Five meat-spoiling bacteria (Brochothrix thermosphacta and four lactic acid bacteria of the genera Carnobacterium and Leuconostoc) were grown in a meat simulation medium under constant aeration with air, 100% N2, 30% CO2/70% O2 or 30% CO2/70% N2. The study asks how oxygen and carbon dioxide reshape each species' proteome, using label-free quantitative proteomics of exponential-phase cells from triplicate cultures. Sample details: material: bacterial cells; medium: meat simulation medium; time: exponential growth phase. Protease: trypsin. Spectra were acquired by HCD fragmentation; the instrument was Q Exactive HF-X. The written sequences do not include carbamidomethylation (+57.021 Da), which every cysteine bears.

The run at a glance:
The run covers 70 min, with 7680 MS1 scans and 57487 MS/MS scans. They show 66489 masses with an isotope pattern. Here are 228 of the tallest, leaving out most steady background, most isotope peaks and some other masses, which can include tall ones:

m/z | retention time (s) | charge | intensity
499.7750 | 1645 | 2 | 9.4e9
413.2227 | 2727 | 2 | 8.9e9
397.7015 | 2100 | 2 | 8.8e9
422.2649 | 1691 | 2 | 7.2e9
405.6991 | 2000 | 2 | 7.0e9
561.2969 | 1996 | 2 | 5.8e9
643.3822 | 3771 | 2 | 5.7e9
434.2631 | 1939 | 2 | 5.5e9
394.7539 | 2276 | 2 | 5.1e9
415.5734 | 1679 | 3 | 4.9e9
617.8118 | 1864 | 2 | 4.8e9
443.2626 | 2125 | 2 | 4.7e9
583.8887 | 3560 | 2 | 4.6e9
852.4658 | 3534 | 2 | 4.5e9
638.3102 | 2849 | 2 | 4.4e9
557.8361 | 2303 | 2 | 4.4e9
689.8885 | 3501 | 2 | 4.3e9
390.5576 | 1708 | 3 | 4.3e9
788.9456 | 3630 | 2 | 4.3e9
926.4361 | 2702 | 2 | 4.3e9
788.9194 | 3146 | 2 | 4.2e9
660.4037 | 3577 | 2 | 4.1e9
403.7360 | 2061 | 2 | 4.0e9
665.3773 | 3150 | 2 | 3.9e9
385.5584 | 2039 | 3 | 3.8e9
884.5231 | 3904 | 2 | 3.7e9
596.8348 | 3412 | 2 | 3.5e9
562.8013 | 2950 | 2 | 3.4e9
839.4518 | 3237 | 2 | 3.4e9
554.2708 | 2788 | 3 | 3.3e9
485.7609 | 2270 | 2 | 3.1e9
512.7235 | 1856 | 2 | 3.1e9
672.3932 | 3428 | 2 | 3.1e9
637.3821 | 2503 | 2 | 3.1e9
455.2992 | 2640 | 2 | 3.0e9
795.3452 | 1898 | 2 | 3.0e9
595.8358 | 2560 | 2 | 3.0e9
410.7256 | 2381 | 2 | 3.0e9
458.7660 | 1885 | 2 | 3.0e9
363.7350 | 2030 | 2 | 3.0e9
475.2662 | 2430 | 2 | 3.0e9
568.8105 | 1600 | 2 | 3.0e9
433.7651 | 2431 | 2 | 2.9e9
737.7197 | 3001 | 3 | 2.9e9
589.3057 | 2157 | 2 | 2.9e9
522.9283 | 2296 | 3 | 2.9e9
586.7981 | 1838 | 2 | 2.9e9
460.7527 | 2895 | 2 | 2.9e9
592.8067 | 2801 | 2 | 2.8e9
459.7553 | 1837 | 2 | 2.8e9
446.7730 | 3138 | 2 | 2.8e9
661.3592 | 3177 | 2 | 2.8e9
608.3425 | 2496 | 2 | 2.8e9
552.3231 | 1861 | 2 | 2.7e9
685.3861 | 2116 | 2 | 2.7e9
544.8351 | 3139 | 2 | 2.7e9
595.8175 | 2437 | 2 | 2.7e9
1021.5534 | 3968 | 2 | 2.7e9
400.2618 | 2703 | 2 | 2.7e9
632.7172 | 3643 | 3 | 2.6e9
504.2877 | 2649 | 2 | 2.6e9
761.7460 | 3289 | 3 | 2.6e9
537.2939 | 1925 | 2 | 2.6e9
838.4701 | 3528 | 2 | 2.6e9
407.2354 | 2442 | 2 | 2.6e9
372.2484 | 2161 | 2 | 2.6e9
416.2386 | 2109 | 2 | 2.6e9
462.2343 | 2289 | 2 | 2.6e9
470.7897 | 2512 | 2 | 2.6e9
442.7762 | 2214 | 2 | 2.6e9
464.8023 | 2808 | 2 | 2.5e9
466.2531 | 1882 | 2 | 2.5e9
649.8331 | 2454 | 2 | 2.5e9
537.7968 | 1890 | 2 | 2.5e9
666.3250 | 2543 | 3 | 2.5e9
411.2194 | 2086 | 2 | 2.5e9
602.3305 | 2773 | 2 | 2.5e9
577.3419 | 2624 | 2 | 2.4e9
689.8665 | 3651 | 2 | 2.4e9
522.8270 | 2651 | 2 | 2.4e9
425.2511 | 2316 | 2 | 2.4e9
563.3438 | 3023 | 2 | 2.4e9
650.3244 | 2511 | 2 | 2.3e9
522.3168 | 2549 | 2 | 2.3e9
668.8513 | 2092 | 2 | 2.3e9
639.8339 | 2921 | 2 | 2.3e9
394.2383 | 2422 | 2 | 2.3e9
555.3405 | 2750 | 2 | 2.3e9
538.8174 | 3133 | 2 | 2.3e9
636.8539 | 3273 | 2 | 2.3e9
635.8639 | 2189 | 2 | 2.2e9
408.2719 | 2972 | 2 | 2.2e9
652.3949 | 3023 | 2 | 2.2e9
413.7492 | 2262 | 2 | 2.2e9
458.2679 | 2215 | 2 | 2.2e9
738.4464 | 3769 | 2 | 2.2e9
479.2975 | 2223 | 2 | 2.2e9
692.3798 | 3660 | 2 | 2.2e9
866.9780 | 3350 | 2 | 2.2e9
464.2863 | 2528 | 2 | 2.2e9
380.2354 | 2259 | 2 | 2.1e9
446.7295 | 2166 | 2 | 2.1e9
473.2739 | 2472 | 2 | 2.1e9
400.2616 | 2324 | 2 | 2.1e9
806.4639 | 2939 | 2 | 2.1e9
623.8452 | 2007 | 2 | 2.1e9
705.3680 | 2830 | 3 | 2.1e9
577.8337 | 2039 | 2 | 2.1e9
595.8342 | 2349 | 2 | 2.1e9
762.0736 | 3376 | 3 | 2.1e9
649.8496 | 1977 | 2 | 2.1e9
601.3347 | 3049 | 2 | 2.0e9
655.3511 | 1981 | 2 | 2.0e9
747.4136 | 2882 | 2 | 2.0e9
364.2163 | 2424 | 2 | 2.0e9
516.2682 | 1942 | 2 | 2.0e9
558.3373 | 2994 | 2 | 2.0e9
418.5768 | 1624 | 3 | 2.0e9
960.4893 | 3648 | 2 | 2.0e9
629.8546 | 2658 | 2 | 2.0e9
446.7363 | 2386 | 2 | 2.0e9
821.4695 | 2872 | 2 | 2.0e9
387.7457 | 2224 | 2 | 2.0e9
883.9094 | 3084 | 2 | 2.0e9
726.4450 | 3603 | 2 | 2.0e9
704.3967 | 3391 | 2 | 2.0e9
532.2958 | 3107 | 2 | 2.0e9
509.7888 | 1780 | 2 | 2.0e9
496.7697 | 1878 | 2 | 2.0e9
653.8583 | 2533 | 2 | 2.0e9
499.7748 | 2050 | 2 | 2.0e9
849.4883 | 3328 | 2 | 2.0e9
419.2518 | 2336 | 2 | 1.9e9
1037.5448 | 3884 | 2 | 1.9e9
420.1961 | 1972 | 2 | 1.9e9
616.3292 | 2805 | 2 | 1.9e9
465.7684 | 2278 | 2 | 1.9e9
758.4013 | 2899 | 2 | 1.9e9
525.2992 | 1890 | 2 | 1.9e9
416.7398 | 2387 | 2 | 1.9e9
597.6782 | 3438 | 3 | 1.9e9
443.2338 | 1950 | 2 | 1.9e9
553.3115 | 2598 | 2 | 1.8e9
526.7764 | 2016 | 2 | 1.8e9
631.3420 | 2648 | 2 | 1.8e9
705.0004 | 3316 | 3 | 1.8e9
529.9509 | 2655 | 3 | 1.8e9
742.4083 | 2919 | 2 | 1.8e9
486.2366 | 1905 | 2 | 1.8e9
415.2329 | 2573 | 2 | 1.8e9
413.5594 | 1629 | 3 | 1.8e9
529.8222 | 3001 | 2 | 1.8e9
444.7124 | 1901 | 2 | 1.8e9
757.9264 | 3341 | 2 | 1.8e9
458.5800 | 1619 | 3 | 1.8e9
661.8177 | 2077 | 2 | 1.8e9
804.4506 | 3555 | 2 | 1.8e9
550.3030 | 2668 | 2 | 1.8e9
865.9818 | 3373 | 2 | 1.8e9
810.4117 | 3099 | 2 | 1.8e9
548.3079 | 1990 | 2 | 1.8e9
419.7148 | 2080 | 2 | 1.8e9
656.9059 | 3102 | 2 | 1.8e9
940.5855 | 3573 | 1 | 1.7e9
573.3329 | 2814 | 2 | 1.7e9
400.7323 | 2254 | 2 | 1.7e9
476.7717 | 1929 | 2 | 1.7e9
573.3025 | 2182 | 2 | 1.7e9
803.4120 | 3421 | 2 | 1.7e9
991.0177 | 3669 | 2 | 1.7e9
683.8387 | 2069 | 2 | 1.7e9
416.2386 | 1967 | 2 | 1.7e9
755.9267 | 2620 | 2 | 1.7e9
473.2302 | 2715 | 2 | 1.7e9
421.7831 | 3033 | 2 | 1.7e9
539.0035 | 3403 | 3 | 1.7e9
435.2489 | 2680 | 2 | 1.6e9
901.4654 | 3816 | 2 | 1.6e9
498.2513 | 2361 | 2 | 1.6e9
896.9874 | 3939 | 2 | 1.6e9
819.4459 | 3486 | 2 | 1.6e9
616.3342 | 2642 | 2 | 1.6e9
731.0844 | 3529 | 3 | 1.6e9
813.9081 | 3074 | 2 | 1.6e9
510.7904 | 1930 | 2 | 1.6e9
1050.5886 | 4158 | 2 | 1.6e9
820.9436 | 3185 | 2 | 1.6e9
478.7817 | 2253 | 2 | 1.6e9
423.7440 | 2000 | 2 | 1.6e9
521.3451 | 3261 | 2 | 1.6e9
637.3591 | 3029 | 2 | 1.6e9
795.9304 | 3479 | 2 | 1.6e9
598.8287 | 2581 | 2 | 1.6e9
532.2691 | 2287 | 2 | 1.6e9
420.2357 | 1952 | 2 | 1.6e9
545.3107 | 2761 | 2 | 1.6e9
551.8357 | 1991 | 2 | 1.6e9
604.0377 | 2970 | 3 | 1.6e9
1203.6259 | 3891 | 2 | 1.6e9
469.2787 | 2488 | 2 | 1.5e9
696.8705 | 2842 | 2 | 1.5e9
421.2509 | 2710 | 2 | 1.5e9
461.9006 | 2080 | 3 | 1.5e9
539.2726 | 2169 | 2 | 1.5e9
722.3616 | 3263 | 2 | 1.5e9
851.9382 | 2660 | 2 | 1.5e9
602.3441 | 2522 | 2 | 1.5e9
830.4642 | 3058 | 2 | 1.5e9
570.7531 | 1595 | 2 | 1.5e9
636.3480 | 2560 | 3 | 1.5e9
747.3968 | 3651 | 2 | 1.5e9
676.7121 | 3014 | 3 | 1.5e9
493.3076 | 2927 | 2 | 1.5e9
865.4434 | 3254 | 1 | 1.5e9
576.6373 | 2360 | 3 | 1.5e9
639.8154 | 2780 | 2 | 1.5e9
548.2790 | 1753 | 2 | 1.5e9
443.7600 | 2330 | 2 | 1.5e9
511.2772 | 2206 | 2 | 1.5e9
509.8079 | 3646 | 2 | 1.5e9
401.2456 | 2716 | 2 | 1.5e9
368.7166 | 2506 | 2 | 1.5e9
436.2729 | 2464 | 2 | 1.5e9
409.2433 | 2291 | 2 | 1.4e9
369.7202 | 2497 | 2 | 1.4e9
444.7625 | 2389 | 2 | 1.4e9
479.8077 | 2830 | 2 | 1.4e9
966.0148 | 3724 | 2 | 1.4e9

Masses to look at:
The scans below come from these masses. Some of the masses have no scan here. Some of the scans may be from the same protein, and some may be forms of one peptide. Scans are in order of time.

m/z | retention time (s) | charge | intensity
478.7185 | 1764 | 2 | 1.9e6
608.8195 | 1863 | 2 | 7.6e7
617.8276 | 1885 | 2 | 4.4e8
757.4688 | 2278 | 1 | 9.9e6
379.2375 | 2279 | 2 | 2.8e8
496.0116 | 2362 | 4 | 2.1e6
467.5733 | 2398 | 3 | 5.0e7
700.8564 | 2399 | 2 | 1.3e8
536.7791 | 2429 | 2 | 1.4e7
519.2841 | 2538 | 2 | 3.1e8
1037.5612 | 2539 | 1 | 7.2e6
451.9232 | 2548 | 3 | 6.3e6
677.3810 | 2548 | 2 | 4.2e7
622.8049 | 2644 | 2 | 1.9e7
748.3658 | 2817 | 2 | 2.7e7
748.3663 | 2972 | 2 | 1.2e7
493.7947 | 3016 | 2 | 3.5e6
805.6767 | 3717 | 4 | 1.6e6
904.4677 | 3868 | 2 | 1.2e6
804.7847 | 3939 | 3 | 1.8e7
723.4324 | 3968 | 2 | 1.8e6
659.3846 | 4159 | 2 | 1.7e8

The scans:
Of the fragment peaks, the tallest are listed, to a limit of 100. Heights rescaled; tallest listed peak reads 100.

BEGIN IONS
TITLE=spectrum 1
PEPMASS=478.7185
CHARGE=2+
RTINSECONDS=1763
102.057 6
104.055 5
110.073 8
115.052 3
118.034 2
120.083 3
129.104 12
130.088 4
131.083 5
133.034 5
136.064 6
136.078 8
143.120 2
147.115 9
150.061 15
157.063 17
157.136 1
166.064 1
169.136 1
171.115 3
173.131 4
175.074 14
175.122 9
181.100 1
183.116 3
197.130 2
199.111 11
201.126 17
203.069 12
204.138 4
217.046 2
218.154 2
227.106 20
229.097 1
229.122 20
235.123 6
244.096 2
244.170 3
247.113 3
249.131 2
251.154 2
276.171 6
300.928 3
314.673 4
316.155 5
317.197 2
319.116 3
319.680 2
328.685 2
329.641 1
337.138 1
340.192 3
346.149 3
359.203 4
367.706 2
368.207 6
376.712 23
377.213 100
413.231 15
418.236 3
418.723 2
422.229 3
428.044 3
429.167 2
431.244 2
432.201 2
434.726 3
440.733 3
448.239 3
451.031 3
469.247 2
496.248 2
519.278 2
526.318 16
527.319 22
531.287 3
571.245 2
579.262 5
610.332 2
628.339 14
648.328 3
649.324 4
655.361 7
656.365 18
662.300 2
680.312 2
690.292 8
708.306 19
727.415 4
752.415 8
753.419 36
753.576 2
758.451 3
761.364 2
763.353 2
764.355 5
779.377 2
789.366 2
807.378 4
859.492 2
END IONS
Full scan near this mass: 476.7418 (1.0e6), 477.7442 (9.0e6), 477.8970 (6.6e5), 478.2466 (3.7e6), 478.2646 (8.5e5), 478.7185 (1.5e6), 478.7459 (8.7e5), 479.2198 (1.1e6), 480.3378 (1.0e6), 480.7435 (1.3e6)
First choice: HPETNEVM
Confidence in the match: 40%
Lower-ranked matches: nothing close
Identified fragments:
102.057 → E immonium
104.055 → M immonium
110.073 → H immonium
150.061 → y1
235.123 → b2
249.131 → y2
579.262 → b5
680.312 → a6
690.292 → b6-H2O
708.306 → b6
779.377 → a7
789.366 → b7-H2O
807.378 → b7

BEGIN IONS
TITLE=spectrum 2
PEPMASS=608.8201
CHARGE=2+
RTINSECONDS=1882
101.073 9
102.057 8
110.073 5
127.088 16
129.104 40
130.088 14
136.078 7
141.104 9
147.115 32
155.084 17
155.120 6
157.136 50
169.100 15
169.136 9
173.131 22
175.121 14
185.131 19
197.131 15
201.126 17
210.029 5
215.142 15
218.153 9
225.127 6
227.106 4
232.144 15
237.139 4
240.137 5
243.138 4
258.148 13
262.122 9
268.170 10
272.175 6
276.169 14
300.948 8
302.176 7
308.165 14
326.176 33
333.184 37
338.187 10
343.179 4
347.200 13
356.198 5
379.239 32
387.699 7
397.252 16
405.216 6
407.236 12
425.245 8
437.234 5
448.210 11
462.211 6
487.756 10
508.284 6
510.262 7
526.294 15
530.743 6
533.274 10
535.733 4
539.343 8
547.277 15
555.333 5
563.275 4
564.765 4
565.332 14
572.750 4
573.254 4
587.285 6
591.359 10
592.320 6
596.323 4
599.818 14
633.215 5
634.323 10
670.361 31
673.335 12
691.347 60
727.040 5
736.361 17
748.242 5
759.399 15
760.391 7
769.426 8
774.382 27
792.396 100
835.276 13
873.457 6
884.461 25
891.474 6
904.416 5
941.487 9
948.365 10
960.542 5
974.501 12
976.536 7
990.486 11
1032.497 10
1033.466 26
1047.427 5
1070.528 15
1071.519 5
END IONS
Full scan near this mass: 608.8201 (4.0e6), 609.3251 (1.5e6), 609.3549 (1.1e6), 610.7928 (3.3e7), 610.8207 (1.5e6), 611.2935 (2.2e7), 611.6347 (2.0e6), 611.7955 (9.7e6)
First choice: EIT[-18.0106]VTGTQETR
Confidence in the match: 90%
Lower-ranked matches: nothing close
Identified fragments:
101.073 → Q immonium
102.057 → a1
175.121 → y1
215.142 → a2
225.127 → b2-H2O
240.137 → int VTG-H2O
243.138 → b2
258.148 → int VTG
276.169 → y2
308.165 → b3-H2O
326.176 → b3
387.699 → y7-H2O^2
397.252 → a4
405.216 → y3
407.236 → b4-H2O
425.245 → b4
437.234 → y8-H2O^2
487.756 → y9^2
508.284 → b5-H2O
526.294 → b5
533.274 → y4
599.818 → parent-H2O^2
634.323 → y5
673.335 → y6-H2O
691.347 → y6
774.382 → y7-H2O
792.396 → y7
873.457 → y8-H2O
891.474 → y8
974.501 → y9

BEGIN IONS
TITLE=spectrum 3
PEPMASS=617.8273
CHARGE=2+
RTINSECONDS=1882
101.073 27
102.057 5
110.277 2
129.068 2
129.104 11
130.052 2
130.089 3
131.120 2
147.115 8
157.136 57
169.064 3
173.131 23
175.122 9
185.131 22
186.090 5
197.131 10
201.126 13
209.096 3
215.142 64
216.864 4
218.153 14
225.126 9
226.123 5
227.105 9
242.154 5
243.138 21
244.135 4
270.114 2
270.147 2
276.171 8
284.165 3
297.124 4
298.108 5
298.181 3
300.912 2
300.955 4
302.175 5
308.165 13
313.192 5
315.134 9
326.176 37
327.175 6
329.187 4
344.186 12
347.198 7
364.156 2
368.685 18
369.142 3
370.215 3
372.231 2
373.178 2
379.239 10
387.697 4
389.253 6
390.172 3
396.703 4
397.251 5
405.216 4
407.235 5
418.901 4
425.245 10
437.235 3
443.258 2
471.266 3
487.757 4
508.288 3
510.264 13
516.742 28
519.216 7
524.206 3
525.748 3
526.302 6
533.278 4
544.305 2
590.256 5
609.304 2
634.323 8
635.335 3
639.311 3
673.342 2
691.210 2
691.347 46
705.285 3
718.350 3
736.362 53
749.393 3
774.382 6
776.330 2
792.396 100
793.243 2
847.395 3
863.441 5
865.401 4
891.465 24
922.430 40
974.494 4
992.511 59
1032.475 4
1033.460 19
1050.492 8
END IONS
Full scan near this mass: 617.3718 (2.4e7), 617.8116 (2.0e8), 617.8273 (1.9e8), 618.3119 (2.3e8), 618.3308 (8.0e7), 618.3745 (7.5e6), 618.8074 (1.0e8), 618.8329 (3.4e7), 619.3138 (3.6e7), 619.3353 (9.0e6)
Relative to scan 2, the neutral mass is about 18.01 Da heavier. The peaks in common include that scan's y1, y2, y3, y4, y5, y6, y7 and y8. Shifted by that mass: scan 2's b3 to 344.186, b4 to 443.258, b5 to 544.305, y9 to 992.511.
First choice: EITVTGTQETR
Confidence in the match: 99%
Lower-ranked matches: nothing close
Identified fragments:
101.073 → Q immonium
102.057 → a1
173.131 → int TV-CO
175.122 → y1
201.126 → int TV
215.142 → a2
225.126 → b2-H2O
243.138 → b2
276.171 → y2
284.165 → int TVT-H2O
302.175 → int TVT
326.176 → b3-H2O
344.186 → b3
387.697 → y7-H2O^2
396.703 → y7^2
405.216 → y3
425.245 → b4-H2O
437.235 → y8-H2O^2
443.258 → b4
487.757 → y9-H2O^2
526.302 → b5-H2O
533.278 → y4
544.305 → b5
634.323 → y5
673.342 → y6-H2O
691.347 → y6
774.382 → y7-H2O
792.396 → y7
891.465 → y8
974.494 → y9-H2O
992.511 → y9
Probable second peptide in the scan: ALQGEPEYEAK [z=2] - y1 147.115, b2 185.131, y2 218.153, b3 313.192, y3 347.198, b4 370.215, y4 510.264, y5 639.311, y6 736.362, y7 865.401, y8 922.430, y9 1050.492

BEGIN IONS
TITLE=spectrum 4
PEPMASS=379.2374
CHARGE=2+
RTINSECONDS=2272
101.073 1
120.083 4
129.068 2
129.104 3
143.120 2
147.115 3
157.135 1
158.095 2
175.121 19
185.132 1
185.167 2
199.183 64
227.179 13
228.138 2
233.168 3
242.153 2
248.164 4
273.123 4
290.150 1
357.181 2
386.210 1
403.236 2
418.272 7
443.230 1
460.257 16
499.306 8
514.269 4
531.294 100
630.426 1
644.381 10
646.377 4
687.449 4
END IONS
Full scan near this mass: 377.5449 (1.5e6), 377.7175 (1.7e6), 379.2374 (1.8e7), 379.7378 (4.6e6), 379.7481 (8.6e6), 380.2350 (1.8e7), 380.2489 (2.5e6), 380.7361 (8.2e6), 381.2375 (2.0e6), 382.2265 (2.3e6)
First choice: LIAGLDR
Confidence in the match: 99%
Lower-ranked matches: nothing close
Identified fragments:
101.073 → int AG-CO
129.068 → int AG
157.135 → int IA-CO
158.095 → y1-NH3
175.121 → y1
185.132 → int IA
199.183 → a2
227.179 → b2
242.153 → int IAG
273.123 → y2-NH3
290.150 → y2
357.181 → int AGLD
386.210 → y3-NH3
403.236 → y3
443.230 → y4-NH3
460.257 → y4
514.269 → y5-NH3
531.294 → y5
644.381 → y6

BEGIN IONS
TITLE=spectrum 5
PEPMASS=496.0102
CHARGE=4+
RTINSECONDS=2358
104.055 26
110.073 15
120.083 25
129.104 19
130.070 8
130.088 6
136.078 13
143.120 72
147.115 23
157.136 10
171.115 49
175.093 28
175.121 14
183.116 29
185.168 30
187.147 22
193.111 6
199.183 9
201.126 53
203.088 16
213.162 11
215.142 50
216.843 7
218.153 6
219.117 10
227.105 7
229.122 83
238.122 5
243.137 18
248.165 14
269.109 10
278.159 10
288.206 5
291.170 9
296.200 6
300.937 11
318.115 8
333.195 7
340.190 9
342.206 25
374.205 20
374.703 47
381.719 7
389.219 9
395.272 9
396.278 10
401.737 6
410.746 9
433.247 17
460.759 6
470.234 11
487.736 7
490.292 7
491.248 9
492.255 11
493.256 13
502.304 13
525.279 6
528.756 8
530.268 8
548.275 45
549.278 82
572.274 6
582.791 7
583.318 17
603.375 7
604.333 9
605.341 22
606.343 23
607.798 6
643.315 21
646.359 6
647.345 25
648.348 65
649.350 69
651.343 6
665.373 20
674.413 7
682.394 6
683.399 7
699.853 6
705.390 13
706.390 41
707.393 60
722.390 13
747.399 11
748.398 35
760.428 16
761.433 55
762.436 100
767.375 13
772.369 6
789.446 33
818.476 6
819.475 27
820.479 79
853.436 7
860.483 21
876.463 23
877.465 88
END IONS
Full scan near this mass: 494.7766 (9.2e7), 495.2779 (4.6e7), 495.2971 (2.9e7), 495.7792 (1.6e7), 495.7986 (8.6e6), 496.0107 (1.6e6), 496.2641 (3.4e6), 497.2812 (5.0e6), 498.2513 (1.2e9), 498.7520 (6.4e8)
First choice: DKPEILAASHDEVDNVTK
Confidence in the match: 90%
Lower-ranked matches: nothing close
Identified fragments:
110.073 → H immonium
129.104 → y1-H2O
130.088 → y1-NH3
147.115 → y1
227.105 → b2-NH3
248.165 → y2
340.190 → b6-NH3^2
410.746 → b8-H2O^2
470.234 → b4
528.756 → y9^2
572.274 → y10^2
583.318 → b5
607.798 → y11^2
643.315 → y12^2
699.853 → y13^2
747.399 → y14-H2O^2
820.479 → b8-H2O
Probable second peptide in the scan: LDLVDTNAK [z=2] - y2 218.153, b2 229.122, b3 342.206, y4 433.247, y5 548.275, y6 647.345, y7 760.428

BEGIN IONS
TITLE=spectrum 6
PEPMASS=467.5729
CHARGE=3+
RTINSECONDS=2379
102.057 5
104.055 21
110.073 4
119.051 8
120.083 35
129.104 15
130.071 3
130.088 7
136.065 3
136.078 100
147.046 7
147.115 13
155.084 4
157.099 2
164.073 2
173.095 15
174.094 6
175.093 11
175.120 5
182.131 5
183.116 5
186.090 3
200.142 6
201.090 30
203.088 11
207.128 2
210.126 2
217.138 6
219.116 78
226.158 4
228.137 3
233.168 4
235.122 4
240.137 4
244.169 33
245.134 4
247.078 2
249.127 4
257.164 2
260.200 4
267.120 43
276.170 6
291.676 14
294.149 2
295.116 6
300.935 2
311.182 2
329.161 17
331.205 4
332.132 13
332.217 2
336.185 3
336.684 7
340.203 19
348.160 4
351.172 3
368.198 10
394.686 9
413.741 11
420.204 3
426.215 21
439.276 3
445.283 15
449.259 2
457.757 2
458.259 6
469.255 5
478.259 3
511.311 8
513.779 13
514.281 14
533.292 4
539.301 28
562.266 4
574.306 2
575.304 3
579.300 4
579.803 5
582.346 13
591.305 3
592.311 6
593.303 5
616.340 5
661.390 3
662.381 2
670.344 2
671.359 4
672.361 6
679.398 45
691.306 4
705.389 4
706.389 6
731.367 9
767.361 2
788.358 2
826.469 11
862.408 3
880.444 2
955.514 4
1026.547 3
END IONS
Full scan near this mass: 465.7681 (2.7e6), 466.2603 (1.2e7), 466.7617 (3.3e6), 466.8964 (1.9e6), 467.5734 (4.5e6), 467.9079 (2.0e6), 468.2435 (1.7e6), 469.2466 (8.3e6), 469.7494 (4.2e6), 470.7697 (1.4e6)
First choice: RGDPLMDGSIDPK
Confidence in the match: 99%
Lower-ranked matches: nothing close
Identified fragments:
104.055 → M immonium
129.104 → y1-H2O
130.088 → y1-NH3
147.115 → y1
226.158 → y2-H2O
244.169 → y2
329.161 → b3
426.215 → b4
539.301 → b5
616.340 → y6
670.344 → b6
731.367 → y7
767.361 → b7-H2O
862.408 → y8

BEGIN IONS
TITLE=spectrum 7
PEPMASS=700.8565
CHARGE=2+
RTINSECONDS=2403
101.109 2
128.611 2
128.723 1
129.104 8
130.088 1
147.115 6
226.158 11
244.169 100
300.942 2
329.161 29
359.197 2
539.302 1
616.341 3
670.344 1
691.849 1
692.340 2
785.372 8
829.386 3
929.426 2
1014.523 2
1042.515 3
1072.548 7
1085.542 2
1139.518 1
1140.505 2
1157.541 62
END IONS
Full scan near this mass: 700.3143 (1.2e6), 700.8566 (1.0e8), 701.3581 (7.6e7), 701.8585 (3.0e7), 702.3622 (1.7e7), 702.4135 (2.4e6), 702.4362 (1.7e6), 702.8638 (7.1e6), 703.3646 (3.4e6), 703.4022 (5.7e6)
Same neutral mass as scan 6, at another charge and at about the same time. Shared peaks include that scan's b3, b5, b6, y1, y2 and y6.
First choice: RGDPLMDGSIDPK
Confidence in the match: 99%
Lower-ranked matches: nothing close
Identified fragments:
101.109 → K immonium
129.104 → y1-H2O
130.088 → y1-NH3
147.115 → y1
226.158 → y2-H2O
244.169 → y2
329.161 → b3
359.197 → y3
539.302 → b5
616.341 → y6
670.344 → b6
691.849 → parent-H2O^2
692.340 → parent-NH3^2
785.372 → b7
929.426 → b9
1014.523 → a10
1042.515 → b10
1072.548 → y10
1140.505 → b11-NH3
1157.541 → b11

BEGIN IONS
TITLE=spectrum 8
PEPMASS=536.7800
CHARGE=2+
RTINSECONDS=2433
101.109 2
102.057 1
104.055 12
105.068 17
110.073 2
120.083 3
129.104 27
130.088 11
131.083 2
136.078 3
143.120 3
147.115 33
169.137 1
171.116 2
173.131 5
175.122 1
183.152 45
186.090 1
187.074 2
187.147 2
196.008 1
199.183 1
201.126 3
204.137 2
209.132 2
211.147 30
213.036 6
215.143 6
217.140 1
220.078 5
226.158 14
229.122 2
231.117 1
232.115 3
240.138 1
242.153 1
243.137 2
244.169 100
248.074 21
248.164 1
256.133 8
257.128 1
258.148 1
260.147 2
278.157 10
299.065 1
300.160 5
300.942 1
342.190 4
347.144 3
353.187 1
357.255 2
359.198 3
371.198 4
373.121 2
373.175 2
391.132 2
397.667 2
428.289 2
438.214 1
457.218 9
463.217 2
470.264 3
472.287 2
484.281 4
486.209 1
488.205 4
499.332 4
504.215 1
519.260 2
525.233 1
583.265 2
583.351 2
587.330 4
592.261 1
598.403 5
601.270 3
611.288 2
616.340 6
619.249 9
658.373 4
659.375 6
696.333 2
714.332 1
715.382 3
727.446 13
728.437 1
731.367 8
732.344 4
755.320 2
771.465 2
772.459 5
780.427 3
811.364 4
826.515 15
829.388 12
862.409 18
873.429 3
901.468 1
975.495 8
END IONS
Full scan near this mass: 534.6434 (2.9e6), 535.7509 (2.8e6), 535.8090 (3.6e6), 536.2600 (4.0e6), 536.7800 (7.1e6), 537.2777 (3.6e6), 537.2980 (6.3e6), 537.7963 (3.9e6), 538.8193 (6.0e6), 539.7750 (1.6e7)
Against scan 6, the neutral mass is about 328.15 Da lighter. Shared peaks include that scan's y1, y2, y6, y7 and y8. Moved by the same mass: that scan's b5 to 211.147 (b2 here), b6 to 342.190 (b3 here).
First choice: PLMDGSIDPK
Confidence in the match: 99%
Lower-ranked matches: nothing close
Identified fragments:
101.109 → K immonium
104.055 → M immonium
129.104 → y1-H2O
130.088 → y1-NH3
147.115 → y1
173.131 → int SI-CO
183.152 → a2
201.126 → int SI
211.147 → b2
226.158 → y2-H2O
229.122 → int ID
240.138 → int GSI-H2O
244.169 → y2
258.148 → int GSI
300.160 → y6-NH3^2
342.190 → b3
359.198 → y3
373.175 → int DGSI
391.132 → int MDGS
457.218 → b4
472.287 → y4
583.265 → b6-H2O
601.270 → b6
616.340 → y6
731.367 → y7
829.388 → b8
862.409 → y8
975.495 → y9

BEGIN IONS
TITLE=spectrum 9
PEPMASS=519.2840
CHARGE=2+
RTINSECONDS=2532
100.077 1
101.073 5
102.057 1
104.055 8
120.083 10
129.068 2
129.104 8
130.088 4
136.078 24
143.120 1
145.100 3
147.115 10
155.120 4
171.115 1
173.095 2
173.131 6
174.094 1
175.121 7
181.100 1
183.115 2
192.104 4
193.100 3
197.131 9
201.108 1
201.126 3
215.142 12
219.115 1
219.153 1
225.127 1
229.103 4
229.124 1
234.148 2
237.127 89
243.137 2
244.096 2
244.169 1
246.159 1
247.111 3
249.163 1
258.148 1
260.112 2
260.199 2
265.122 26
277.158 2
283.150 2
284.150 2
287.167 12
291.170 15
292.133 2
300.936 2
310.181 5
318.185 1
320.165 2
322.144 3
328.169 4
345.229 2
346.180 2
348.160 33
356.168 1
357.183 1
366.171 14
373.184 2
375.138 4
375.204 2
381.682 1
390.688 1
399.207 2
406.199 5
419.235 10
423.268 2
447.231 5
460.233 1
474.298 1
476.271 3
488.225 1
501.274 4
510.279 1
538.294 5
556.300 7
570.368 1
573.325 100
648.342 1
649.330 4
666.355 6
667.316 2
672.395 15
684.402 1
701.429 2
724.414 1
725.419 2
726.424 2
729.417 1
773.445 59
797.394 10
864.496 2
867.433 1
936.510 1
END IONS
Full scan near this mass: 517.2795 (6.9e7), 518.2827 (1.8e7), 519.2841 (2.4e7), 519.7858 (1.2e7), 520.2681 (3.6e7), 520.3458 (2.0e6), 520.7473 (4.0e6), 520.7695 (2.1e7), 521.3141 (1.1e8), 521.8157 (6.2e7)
First choice: TYTVPMVAR
Confidence in the match: 99%
Lower-ranked matches: nothing close
Identified fragments:
104.055 → M immonium
136.078 → Y immonium
143.120 → int VA-CO
171.115 → int VA
173.131 → int TV-CO
175.121 → y1
183.115 → int TV-H2O
197.131 → int VP
201.108 → int PM-CO
201.126 → int TV
229.103 → int PM
237.127 → a2
246.159 → y2
247.111 → b2-H2O
265.122 → b2
287.167 → y5^2
345.229 → y3
348.160 → b3-H2O
366.171 → b3
447.231 → b4-H2O
476.271 → y4
510.279 → parent-H2O^2
556.300 → y5-NH3
573.325 → y5
672.395 → y6
773.445 → y7
936.510 → y8

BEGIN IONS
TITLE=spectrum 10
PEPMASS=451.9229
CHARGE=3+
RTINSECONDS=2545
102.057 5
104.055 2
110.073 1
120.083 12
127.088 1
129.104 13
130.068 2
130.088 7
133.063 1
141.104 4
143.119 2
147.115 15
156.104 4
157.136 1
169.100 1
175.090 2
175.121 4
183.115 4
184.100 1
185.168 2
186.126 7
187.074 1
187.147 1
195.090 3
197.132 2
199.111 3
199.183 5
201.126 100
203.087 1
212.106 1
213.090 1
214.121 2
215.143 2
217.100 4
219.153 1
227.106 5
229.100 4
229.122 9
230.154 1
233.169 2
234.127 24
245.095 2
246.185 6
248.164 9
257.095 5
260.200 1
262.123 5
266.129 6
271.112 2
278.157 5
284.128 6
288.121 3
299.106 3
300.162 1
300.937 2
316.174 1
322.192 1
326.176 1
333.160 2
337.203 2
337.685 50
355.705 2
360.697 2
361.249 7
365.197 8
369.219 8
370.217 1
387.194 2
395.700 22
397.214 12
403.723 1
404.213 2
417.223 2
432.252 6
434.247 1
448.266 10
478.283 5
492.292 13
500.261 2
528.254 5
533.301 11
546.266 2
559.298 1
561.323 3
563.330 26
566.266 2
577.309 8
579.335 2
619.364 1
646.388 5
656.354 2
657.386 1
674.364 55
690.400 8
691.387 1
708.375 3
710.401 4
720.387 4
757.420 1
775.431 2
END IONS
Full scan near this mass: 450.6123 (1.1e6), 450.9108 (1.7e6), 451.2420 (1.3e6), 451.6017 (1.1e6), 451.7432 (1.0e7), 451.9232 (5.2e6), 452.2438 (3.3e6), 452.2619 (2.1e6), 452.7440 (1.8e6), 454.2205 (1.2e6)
First choice: GHAVITELTGEVK
Confidence in the match: 90%
Lower-ranked matches: nothing close
Identified fragments:
102.057 → E immonium
110.073 → H immonium
129.104 → y1-H2O
130.088 → y1-NH3
147.115 → y1
195.090 → b2
246.185 → y2
266.129 → b3
337.203 → a4
365.197 → b4
432.252 → y4
478.283 → b5
533.301 → y5
561.323 → b6-H2O
579.335 → b6
646.388 → y6
708.375 → b7
757.420 → y7-H2O
775.431 → y7

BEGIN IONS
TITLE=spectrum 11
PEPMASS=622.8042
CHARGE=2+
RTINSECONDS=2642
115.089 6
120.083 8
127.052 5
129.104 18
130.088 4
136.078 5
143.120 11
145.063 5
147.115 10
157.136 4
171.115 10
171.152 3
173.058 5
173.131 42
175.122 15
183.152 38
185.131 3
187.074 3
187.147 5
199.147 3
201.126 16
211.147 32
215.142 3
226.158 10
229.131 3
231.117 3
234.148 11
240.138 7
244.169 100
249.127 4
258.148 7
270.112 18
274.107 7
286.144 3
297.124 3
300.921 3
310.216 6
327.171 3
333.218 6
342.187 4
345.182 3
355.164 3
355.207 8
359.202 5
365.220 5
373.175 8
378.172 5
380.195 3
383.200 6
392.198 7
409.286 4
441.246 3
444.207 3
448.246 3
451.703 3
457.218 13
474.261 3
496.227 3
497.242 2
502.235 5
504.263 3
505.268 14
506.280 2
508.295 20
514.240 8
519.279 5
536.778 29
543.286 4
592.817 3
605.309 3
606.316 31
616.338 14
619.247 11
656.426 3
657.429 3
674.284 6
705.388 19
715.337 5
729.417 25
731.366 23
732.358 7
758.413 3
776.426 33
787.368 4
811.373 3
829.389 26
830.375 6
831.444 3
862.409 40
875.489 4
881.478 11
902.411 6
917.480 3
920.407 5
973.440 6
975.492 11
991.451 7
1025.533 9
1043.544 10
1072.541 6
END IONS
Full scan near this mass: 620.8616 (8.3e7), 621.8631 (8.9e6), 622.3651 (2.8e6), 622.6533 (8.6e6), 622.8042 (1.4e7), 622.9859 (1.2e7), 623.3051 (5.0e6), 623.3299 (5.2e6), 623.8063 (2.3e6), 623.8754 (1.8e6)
Relative to scan 6, the neutral mass is about 156.10 Da lighter. Recurring here: that scan's y1, y2, y6, y7 and y8. Moved by the same mass: that scan's b3 to 173.058 (b2 here), b4 to 270.112 (b3 here), b5 to 383.200 (b4 here), b6 to 514.240 (b5 here).
First choice: GDPLMDGSIDPK
Confidence in the match: 99%
Lower-ranked matches: nothing close
Identified fragments:
129.104 → y1-H2O
130.088 → y1-NH3
145.063 → a2
147.115 → y1
173.058 → b2
226.158 → y2-H2O
240.138 → int GSI-H2O
244.169 → y2
258.148 → int GSI
270.112 → b3
342.187 → int PLM
359.202 → y3
373.175 → int DGSI
383.200 → b4
457.218 → int DPLM
496.227 → b5-H2O
514.240 → b5
536.778 → y10^2
616.338 → y6
731.366 → y7
862.409 → y8
975.492 → y9
1072.541 → y10
Probable second peptide in the scan: EFKDNGIDAVAVTGDVSK [z=3] - y2 234.148, y3 333.218, y4 448.246, y5 505.268, y6 606.316, y7 705.388, y8 776.426, y9 875.489

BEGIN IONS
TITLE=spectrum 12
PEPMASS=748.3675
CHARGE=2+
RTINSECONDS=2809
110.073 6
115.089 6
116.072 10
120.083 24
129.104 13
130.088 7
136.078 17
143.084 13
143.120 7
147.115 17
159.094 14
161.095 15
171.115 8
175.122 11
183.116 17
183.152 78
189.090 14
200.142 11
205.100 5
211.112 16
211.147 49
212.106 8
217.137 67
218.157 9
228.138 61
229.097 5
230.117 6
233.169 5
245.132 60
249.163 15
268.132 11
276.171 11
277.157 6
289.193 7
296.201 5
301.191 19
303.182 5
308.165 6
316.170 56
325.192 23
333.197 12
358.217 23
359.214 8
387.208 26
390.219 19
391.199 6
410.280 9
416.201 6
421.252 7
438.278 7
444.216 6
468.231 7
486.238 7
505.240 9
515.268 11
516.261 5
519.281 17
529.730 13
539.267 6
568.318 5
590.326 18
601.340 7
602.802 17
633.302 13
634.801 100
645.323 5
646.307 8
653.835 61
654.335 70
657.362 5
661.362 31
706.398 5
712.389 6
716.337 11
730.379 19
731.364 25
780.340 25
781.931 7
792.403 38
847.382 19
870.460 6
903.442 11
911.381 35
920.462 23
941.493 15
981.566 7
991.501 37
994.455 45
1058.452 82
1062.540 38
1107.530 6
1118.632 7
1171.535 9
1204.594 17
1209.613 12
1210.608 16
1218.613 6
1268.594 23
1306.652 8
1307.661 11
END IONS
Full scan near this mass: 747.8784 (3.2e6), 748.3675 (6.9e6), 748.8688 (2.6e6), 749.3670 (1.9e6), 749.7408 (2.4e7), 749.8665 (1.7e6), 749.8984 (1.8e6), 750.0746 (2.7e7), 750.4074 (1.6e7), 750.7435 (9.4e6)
First choice: LNPIFMM[+15.9949]QDSGAR
Confidence in the match: 95%
Lower-ranked matches: nothing close
Identified fragments:
120.083 → F immonium
175.122 → y1
200.142 → a2
211.112 → b2-NH3
228.138 → b2
303.182 → y3
308.165 → b3-NH3
325.192 → b3
358.217 → int PIF
390.219 → y4
410.280 → a4
421.252 → b4-NH3
438.278 → b4
505.240 → y5
529.730 → y9^2
568.318 → b5-NH3
602.802 → y11-CH4SO^2
633.302 → y6
634.801 → y11^2
716.337 → y7-CH4SO
780.340 → y7
847.382 → y8-CH4SO
911.381 → y8
994.455 → y9-CH4SO
1058.452 → y9
1171.535 → y10
1204.594 → y11-CH4SO
1268.594 → y11

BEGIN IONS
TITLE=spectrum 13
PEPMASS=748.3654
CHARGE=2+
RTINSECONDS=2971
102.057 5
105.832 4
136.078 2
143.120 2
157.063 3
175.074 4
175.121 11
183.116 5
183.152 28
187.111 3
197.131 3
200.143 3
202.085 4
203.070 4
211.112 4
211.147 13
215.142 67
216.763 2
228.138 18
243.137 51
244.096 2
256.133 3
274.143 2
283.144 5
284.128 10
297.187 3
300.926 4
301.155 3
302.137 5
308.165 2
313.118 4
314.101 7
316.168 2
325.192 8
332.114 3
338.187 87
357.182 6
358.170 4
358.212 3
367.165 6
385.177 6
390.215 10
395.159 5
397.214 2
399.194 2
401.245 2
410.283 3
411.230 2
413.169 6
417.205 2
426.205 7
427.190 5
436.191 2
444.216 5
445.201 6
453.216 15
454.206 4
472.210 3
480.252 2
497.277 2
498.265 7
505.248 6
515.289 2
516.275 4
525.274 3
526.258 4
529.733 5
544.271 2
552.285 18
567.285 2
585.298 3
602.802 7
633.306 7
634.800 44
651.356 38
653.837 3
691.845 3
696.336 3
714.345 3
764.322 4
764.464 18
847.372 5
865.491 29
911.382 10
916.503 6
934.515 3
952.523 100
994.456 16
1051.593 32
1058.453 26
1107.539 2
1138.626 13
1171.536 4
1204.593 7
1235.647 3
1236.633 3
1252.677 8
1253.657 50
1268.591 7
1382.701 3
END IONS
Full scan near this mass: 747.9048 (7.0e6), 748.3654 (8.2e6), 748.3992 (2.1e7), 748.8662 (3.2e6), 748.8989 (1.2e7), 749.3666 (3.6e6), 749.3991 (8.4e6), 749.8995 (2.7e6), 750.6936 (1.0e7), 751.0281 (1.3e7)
The same precursor as scan 12, but 3 min later. A modification may sit on another residue here, which would move the fragments between the two sites. Recurring here: scan 12's y5, y6, y8, y9, y9^2, y10, y11 and y11^2.
First choice: LNPIFM[+15.9949]MQDSGAR
Confidence in the match: 75%
Lower-ranked matches: LNPIFMM[+15.9949]QDSGAR 20%
Same sequence; the site is what is uncertain.
Identified fragments under the best match:
175.121 → y1
200.143 → a2
211.112 → b2-NH3
228.138 → b2
308.165 → b3-NH3
325.192 → b3
390.215 → y4
505.248 → y5
529.733 → y9^2
602.802 → y11-CH4SO^2
633.306 → y6
634.800 → y11^2
911.382 → y8
994.456 → y9-CH4SO
1058.453 → y9
1107.539 → y10-CH4SO
1171.536 → y10
1204.593 → y11-CH4SO
1268.591 → y11

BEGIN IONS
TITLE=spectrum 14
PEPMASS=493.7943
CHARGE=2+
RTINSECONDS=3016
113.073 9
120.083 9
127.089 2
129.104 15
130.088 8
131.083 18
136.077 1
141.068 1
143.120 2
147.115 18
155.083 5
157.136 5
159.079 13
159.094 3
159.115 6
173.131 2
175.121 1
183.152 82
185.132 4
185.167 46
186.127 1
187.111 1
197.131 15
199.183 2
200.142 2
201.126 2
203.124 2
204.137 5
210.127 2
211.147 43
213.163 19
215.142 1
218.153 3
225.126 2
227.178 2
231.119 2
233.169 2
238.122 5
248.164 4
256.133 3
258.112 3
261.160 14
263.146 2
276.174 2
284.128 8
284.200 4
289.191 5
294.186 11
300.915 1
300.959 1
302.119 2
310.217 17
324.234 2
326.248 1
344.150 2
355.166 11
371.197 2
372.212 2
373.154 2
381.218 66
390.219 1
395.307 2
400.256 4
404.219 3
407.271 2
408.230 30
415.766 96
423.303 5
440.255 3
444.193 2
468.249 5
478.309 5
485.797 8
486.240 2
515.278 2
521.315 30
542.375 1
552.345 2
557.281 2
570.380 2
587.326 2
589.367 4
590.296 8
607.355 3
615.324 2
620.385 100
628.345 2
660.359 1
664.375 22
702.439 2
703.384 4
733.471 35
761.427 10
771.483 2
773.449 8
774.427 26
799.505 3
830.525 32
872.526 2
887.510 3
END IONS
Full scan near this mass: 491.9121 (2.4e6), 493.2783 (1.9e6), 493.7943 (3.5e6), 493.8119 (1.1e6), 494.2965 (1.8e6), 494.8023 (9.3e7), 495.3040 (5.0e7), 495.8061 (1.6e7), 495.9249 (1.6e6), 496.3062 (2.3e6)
First choice: VIAIWN[+0.9840]AAK
Confidence in the match: 99%
Lower-ranked matches: nothing close
Identified fragments:
129.104 → y1-H2O
130.088 → y1-NH3
147.115 → y1
159.094 → W immonium
185.167 → a2
200.142 → y2-H2O
201.126 → y2-NH3
213.163 → b2
218.153 → y2
284.200 → b3
289.191 → y3
404.219 → y4
590.296 → y5
703.384 → y6
774.427 → y7
887.510 → y8

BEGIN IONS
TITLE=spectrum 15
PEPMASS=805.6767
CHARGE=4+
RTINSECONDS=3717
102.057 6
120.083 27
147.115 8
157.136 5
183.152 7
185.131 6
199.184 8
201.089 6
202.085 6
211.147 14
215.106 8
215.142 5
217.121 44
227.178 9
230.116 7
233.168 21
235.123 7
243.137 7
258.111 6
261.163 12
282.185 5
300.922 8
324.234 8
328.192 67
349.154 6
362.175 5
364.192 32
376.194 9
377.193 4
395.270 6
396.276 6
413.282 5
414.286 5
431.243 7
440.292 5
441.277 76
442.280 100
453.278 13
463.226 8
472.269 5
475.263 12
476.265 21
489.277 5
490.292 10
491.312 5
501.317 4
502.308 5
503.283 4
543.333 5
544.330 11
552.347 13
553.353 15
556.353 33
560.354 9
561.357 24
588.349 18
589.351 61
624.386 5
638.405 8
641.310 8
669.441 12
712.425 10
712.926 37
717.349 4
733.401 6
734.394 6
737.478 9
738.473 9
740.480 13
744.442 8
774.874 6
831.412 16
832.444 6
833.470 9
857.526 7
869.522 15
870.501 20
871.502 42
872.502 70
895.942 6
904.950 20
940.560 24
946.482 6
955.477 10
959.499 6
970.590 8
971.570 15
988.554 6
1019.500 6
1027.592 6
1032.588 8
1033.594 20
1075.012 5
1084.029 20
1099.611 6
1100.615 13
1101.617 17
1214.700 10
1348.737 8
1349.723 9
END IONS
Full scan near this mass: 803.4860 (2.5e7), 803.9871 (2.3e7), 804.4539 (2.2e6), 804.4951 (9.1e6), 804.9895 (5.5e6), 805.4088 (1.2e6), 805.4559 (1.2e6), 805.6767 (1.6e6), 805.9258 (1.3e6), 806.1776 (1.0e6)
First choice: HPETNEVMIRPDELFTQEIAEAIPAAGIK
Confidence in the match: 90%
Lower-ranked matches: nothing close
Identified fragments:
102.057 → E immonium
120.083 → F immonium
147.115 → y1
235.123 → b2
556.353 → y6
669.441 → y7
740.480 → y8
774.874 → b13^2
831.412 → b14^2
869.522 → y9
895.942 → b15-H2O^2
904.950 → b15^2
940.560 → y10
955.477 → b16^2
1019.500 → b17^2
1075.012 → b18-H2O^2
1084.029 → b18^2

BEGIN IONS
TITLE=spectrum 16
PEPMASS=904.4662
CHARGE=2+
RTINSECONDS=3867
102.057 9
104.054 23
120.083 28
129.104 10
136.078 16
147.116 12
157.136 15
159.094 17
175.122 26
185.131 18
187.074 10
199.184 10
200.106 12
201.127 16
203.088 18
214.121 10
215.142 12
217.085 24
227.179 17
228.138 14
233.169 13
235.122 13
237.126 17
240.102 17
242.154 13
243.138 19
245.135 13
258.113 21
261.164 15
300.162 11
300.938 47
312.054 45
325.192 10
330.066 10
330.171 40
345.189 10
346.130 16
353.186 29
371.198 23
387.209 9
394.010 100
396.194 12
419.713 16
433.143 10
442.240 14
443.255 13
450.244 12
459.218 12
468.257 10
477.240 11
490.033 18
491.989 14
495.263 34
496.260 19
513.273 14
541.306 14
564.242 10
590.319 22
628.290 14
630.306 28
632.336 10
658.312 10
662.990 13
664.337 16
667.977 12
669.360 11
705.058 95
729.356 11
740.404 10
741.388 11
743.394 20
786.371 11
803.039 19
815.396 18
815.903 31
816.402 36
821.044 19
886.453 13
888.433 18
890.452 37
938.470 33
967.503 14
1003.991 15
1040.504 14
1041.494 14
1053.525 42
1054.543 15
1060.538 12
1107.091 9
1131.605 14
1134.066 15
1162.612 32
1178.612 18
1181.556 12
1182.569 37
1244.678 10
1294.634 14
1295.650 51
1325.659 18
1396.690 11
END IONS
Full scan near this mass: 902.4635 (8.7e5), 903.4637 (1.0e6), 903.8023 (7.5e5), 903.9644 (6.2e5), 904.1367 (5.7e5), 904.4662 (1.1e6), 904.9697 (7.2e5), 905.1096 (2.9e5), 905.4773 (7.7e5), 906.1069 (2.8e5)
First choice: EGLNVLEYFISSH[+15.9949]GAR
Confidence in the match: 70%
Lower-ranked matches: nothing close
Identified fragments:
102.057 → a1
120.083 → F immonium
136.078 → Y immonium
175.122 → y1
187.074 → b2
300.162 → b3
396.194 → b4-H2O
495.263 → b5-H2O
513.273 → b5
630.306 → y6
743.394 → y7
890.452 → y8
1053.525 → y9
1178.612 → b10
1182.569 → y10
1295.650 → y11

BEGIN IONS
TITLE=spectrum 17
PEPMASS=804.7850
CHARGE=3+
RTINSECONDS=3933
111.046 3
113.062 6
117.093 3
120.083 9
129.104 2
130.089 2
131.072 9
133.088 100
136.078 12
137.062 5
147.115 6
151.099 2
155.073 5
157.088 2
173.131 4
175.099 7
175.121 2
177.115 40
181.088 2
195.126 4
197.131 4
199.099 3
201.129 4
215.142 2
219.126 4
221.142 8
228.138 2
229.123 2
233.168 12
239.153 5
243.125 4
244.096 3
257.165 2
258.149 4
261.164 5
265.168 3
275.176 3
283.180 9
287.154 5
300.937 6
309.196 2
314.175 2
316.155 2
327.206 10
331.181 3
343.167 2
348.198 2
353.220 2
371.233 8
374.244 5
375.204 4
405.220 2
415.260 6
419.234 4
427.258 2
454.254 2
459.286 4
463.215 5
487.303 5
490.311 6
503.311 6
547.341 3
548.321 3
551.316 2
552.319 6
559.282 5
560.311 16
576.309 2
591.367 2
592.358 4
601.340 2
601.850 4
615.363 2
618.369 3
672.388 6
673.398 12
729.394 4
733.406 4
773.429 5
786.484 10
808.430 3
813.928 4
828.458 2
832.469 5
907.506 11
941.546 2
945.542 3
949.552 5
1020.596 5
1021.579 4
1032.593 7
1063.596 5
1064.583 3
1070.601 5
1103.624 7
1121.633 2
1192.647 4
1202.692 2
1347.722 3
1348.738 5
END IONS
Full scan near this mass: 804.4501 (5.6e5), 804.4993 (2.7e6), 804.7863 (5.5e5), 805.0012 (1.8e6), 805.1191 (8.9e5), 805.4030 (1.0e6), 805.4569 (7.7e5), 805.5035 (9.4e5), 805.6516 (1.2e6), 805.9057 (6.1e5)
First choice: ELLHVTDVITVENYLLGEVQK
Confidence in the match: 99%
Lower-ranked matches: nothing close
Identified fragments:
129.104 → y1-H2O
130.089 → y1-NH3
136.078 → Y immonium
147.115 → y1
215.142 → a2
257.165 → y2-H2O
258.149 → y2-NH3
275.176 → y2
316.155 → int VTD
343.167 → int VEN
374.244 → y3
454.254 → b8^2
552.319 → b10-H2O^2
560.311 → y5
592.358 → b5
601.850 → b11-H2O^2
673.398 → y6
786.484 → y7
808.430 → b7
813.928 → b14^2
907.506 → b8
949.552 → y8
1020.596 → b9
1063.596 → y9
1103.624 → b10-H2O
1121.633 → b10
1192.647 → y10
1202.692 → b11-H2O
Probable second peptide in the scan: FLSDISLVDQPFVK [z=2] - b2 261.164, b3 348.198, y4 490.311, b5 576.309, y5 618.369, y7 832.469, y9 1032.593

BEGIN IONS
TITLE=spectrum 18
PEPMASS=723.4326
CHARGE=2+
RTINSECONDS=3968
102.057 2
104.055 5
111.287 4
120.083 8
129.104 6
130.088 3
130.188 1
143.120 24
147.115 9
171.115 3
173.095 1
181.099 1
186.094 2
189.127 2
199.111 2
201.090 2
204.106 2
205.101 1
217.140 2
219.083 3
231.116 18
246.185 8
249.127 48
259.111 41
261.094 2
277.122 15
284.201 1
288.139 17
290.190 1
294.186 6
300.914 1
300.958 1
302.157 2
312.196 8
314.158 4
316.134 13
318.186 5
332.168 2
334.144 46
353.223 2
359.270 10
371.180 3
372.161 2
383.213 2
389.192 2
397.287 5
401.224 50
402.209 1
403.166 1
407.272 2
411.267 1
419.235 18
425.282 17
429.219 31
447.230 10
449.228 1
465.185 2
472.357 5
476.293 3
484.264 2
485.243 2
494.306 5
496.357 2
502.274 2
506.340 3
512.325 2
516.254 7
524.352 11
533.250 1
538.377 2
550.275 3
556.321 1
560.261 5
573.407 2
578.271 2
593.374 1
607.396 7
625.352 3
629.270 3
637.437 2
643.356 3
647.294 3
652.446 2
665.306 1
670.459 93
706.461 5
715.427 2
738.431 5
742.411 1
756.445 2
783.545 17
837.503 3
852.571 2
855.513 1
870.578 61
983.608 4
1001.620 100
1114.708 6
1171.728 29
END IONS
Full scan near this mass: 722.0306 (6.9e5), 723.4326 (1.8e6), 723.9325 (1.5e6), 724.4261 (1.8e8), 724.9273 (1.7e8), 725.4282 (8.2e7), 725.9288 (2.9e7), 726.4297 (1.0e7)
First choice: KNLEEIIAQIFK
Confidence in the match: 45%
Lower-ranked matches: nothing close
Identified fragments:
120.083 → F immonium
130.088 → y1-NH3
147.115 → y1
294.186 → y2
407.272 → y3

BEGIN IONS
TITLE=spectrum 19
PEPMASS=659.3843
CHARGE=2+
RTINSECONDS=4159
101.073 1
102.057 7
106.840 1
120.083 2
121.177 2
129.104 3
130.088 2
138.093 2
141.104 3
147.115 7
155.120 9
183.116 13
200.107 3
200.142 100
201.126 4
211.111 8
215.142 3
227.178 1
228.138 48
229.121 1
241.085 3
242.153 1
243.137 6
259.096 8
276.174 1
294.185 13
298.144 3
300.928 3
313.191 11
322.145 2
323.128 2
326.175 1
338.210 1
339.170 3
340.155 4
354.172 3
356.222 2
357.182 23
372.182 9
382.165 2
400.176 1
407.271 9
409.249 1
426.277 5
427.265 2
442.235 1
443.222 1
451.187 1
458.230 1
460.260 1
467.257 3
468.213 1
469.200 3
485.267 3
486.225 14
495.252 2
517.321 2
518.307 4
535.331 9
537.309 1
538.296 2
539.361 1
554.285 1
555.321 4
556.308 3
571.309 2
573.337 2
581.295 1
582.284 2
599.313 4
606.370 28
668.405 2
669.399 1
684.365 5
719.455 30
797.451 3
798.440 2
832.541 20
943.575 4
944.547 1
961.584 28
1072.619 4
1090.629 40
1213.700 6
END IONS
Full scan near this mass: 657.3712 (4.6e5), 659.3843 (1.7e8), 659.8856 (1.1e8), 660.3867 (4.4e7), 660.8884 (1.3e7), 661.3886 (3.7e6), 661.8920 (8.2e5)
First choice: NLEEIIAQIFK
Confidence in the match: 99%
Lower-ranked matches: nothing close
Identified fragments:
101.073 → Q immonium
102.057 → E immonium
120.083 → F immonium
129.104 → y1-H2O
130.088 → y1-NH3
147.115 → y1
200.107 → int AQ
200.142 → a2
211.111 → b2-NH3
215.142 → int LE-CO
227.178 → int II
228.138 → b2
241.085 → int EE-H2O
242.153 → int QI
243.137 → int LE
259.096 → int EE
276.174 → y2-H2O
294.185 → y2
313.191 → int IAQ
338.210 → int EII-H2O
339.170 → b3-H2O
340.155 → b3-NH3
354.172 → int LEE-H2O
356.222 → int EII
357.182 → b3
372.182 → int LEE
407.271 → y3
426.277 → int IIAQ
427.265 → int EIIA
458.230 → a4
460.260 → int AQIF
468.213 → b4-H2O
469.200 → b4-NH3
485.267 → int LEEI
486.225 → b4
517.321 → y4-H2O
518.307 → y4-NH3
535.331 → y4
537.309 → y9-NH3^2
582.284 → b5-NH3
599.313 → b5
606.370 → y5
719.455 → y6
832.541 → y7
943.575 → y8-H2O
961.584 → y8
1072.619 → y9-H2O
1090.629 → y9

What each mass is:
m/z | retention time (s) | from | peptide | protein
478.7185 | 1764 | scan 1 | HPETNEVM (only a guess) | rpoC, if the peptide is right
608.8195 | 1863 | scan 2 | EIT[-18.0106]VTGTQETR | rpoC
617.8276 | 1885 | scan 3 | EITVTGTQETR | rpoC
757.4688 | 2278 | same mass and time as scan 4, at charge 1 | LIAGLDR | rpoC
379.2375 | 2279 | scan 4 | LIAGLDR | rpoC
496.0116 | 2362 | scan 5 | DKPEILAASHDEVDNVTK | rpoC
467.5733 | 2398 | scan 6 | RGDPLMDGSIDPK | rpoC
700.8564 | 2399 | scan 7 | RGDPLMDGSIDPK | rpoC
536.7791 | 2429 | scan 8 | PLMDGSIDPK | rpoC
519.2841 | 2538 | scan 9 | TYTVPMVAR | rpoC
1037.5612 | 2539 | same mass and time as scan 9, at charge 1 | TYTVPMVAR | rpoC
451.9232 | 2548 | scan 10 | GHAVITELTGEVK | rpoC
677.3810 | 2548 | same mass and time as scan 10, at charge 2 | GHAVITELTGEVK | rpoC
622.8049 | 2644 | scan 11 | GDPLMDGSIDPK | rpoC
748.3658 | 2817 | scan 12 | LNPIFMM[+15.9949]QDSGAR | rpoC
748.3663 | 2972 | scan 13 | LNPIFM[+15.9949]MQDSGAR (site uncertain) | rpoC
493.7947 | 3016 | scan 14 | VIAIWN[+0.9840]AAK | rpoC
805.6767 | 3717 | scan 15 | HPETNEVMIRPDELFTQEIAEAIPAAGIK | rpoC
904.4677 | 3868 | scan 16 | EGLNVLEYFISSH[+15.9949]GAR (uncertain) | rpoC, if the peptide is right
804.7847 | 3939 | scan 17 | ELLHVTDVITVENYLLGEVQK | rpoC
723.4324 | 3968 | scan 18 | KNLEEIIAQIFK (only a guess) | rpoC, if the peptide is right
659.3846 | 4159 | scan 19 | NLEEIIAQIFK | rpoC

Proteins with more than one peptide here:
- Scans 2, 3, 4, 5, 6, 7, 8, 9, 10, 11, 12, 13, 14, 15, 17 and 19: 13 peptides of DNA-directed RNA polymerase subunit beta' (rpoC, P77839). These scans cover residues 619-629, 668-685, 701-709, 716-735, 854-882, 967-979, 990-1009 and 1020-1053 of its 1053 residues. Scans 1, 16 and 18 may belong here too.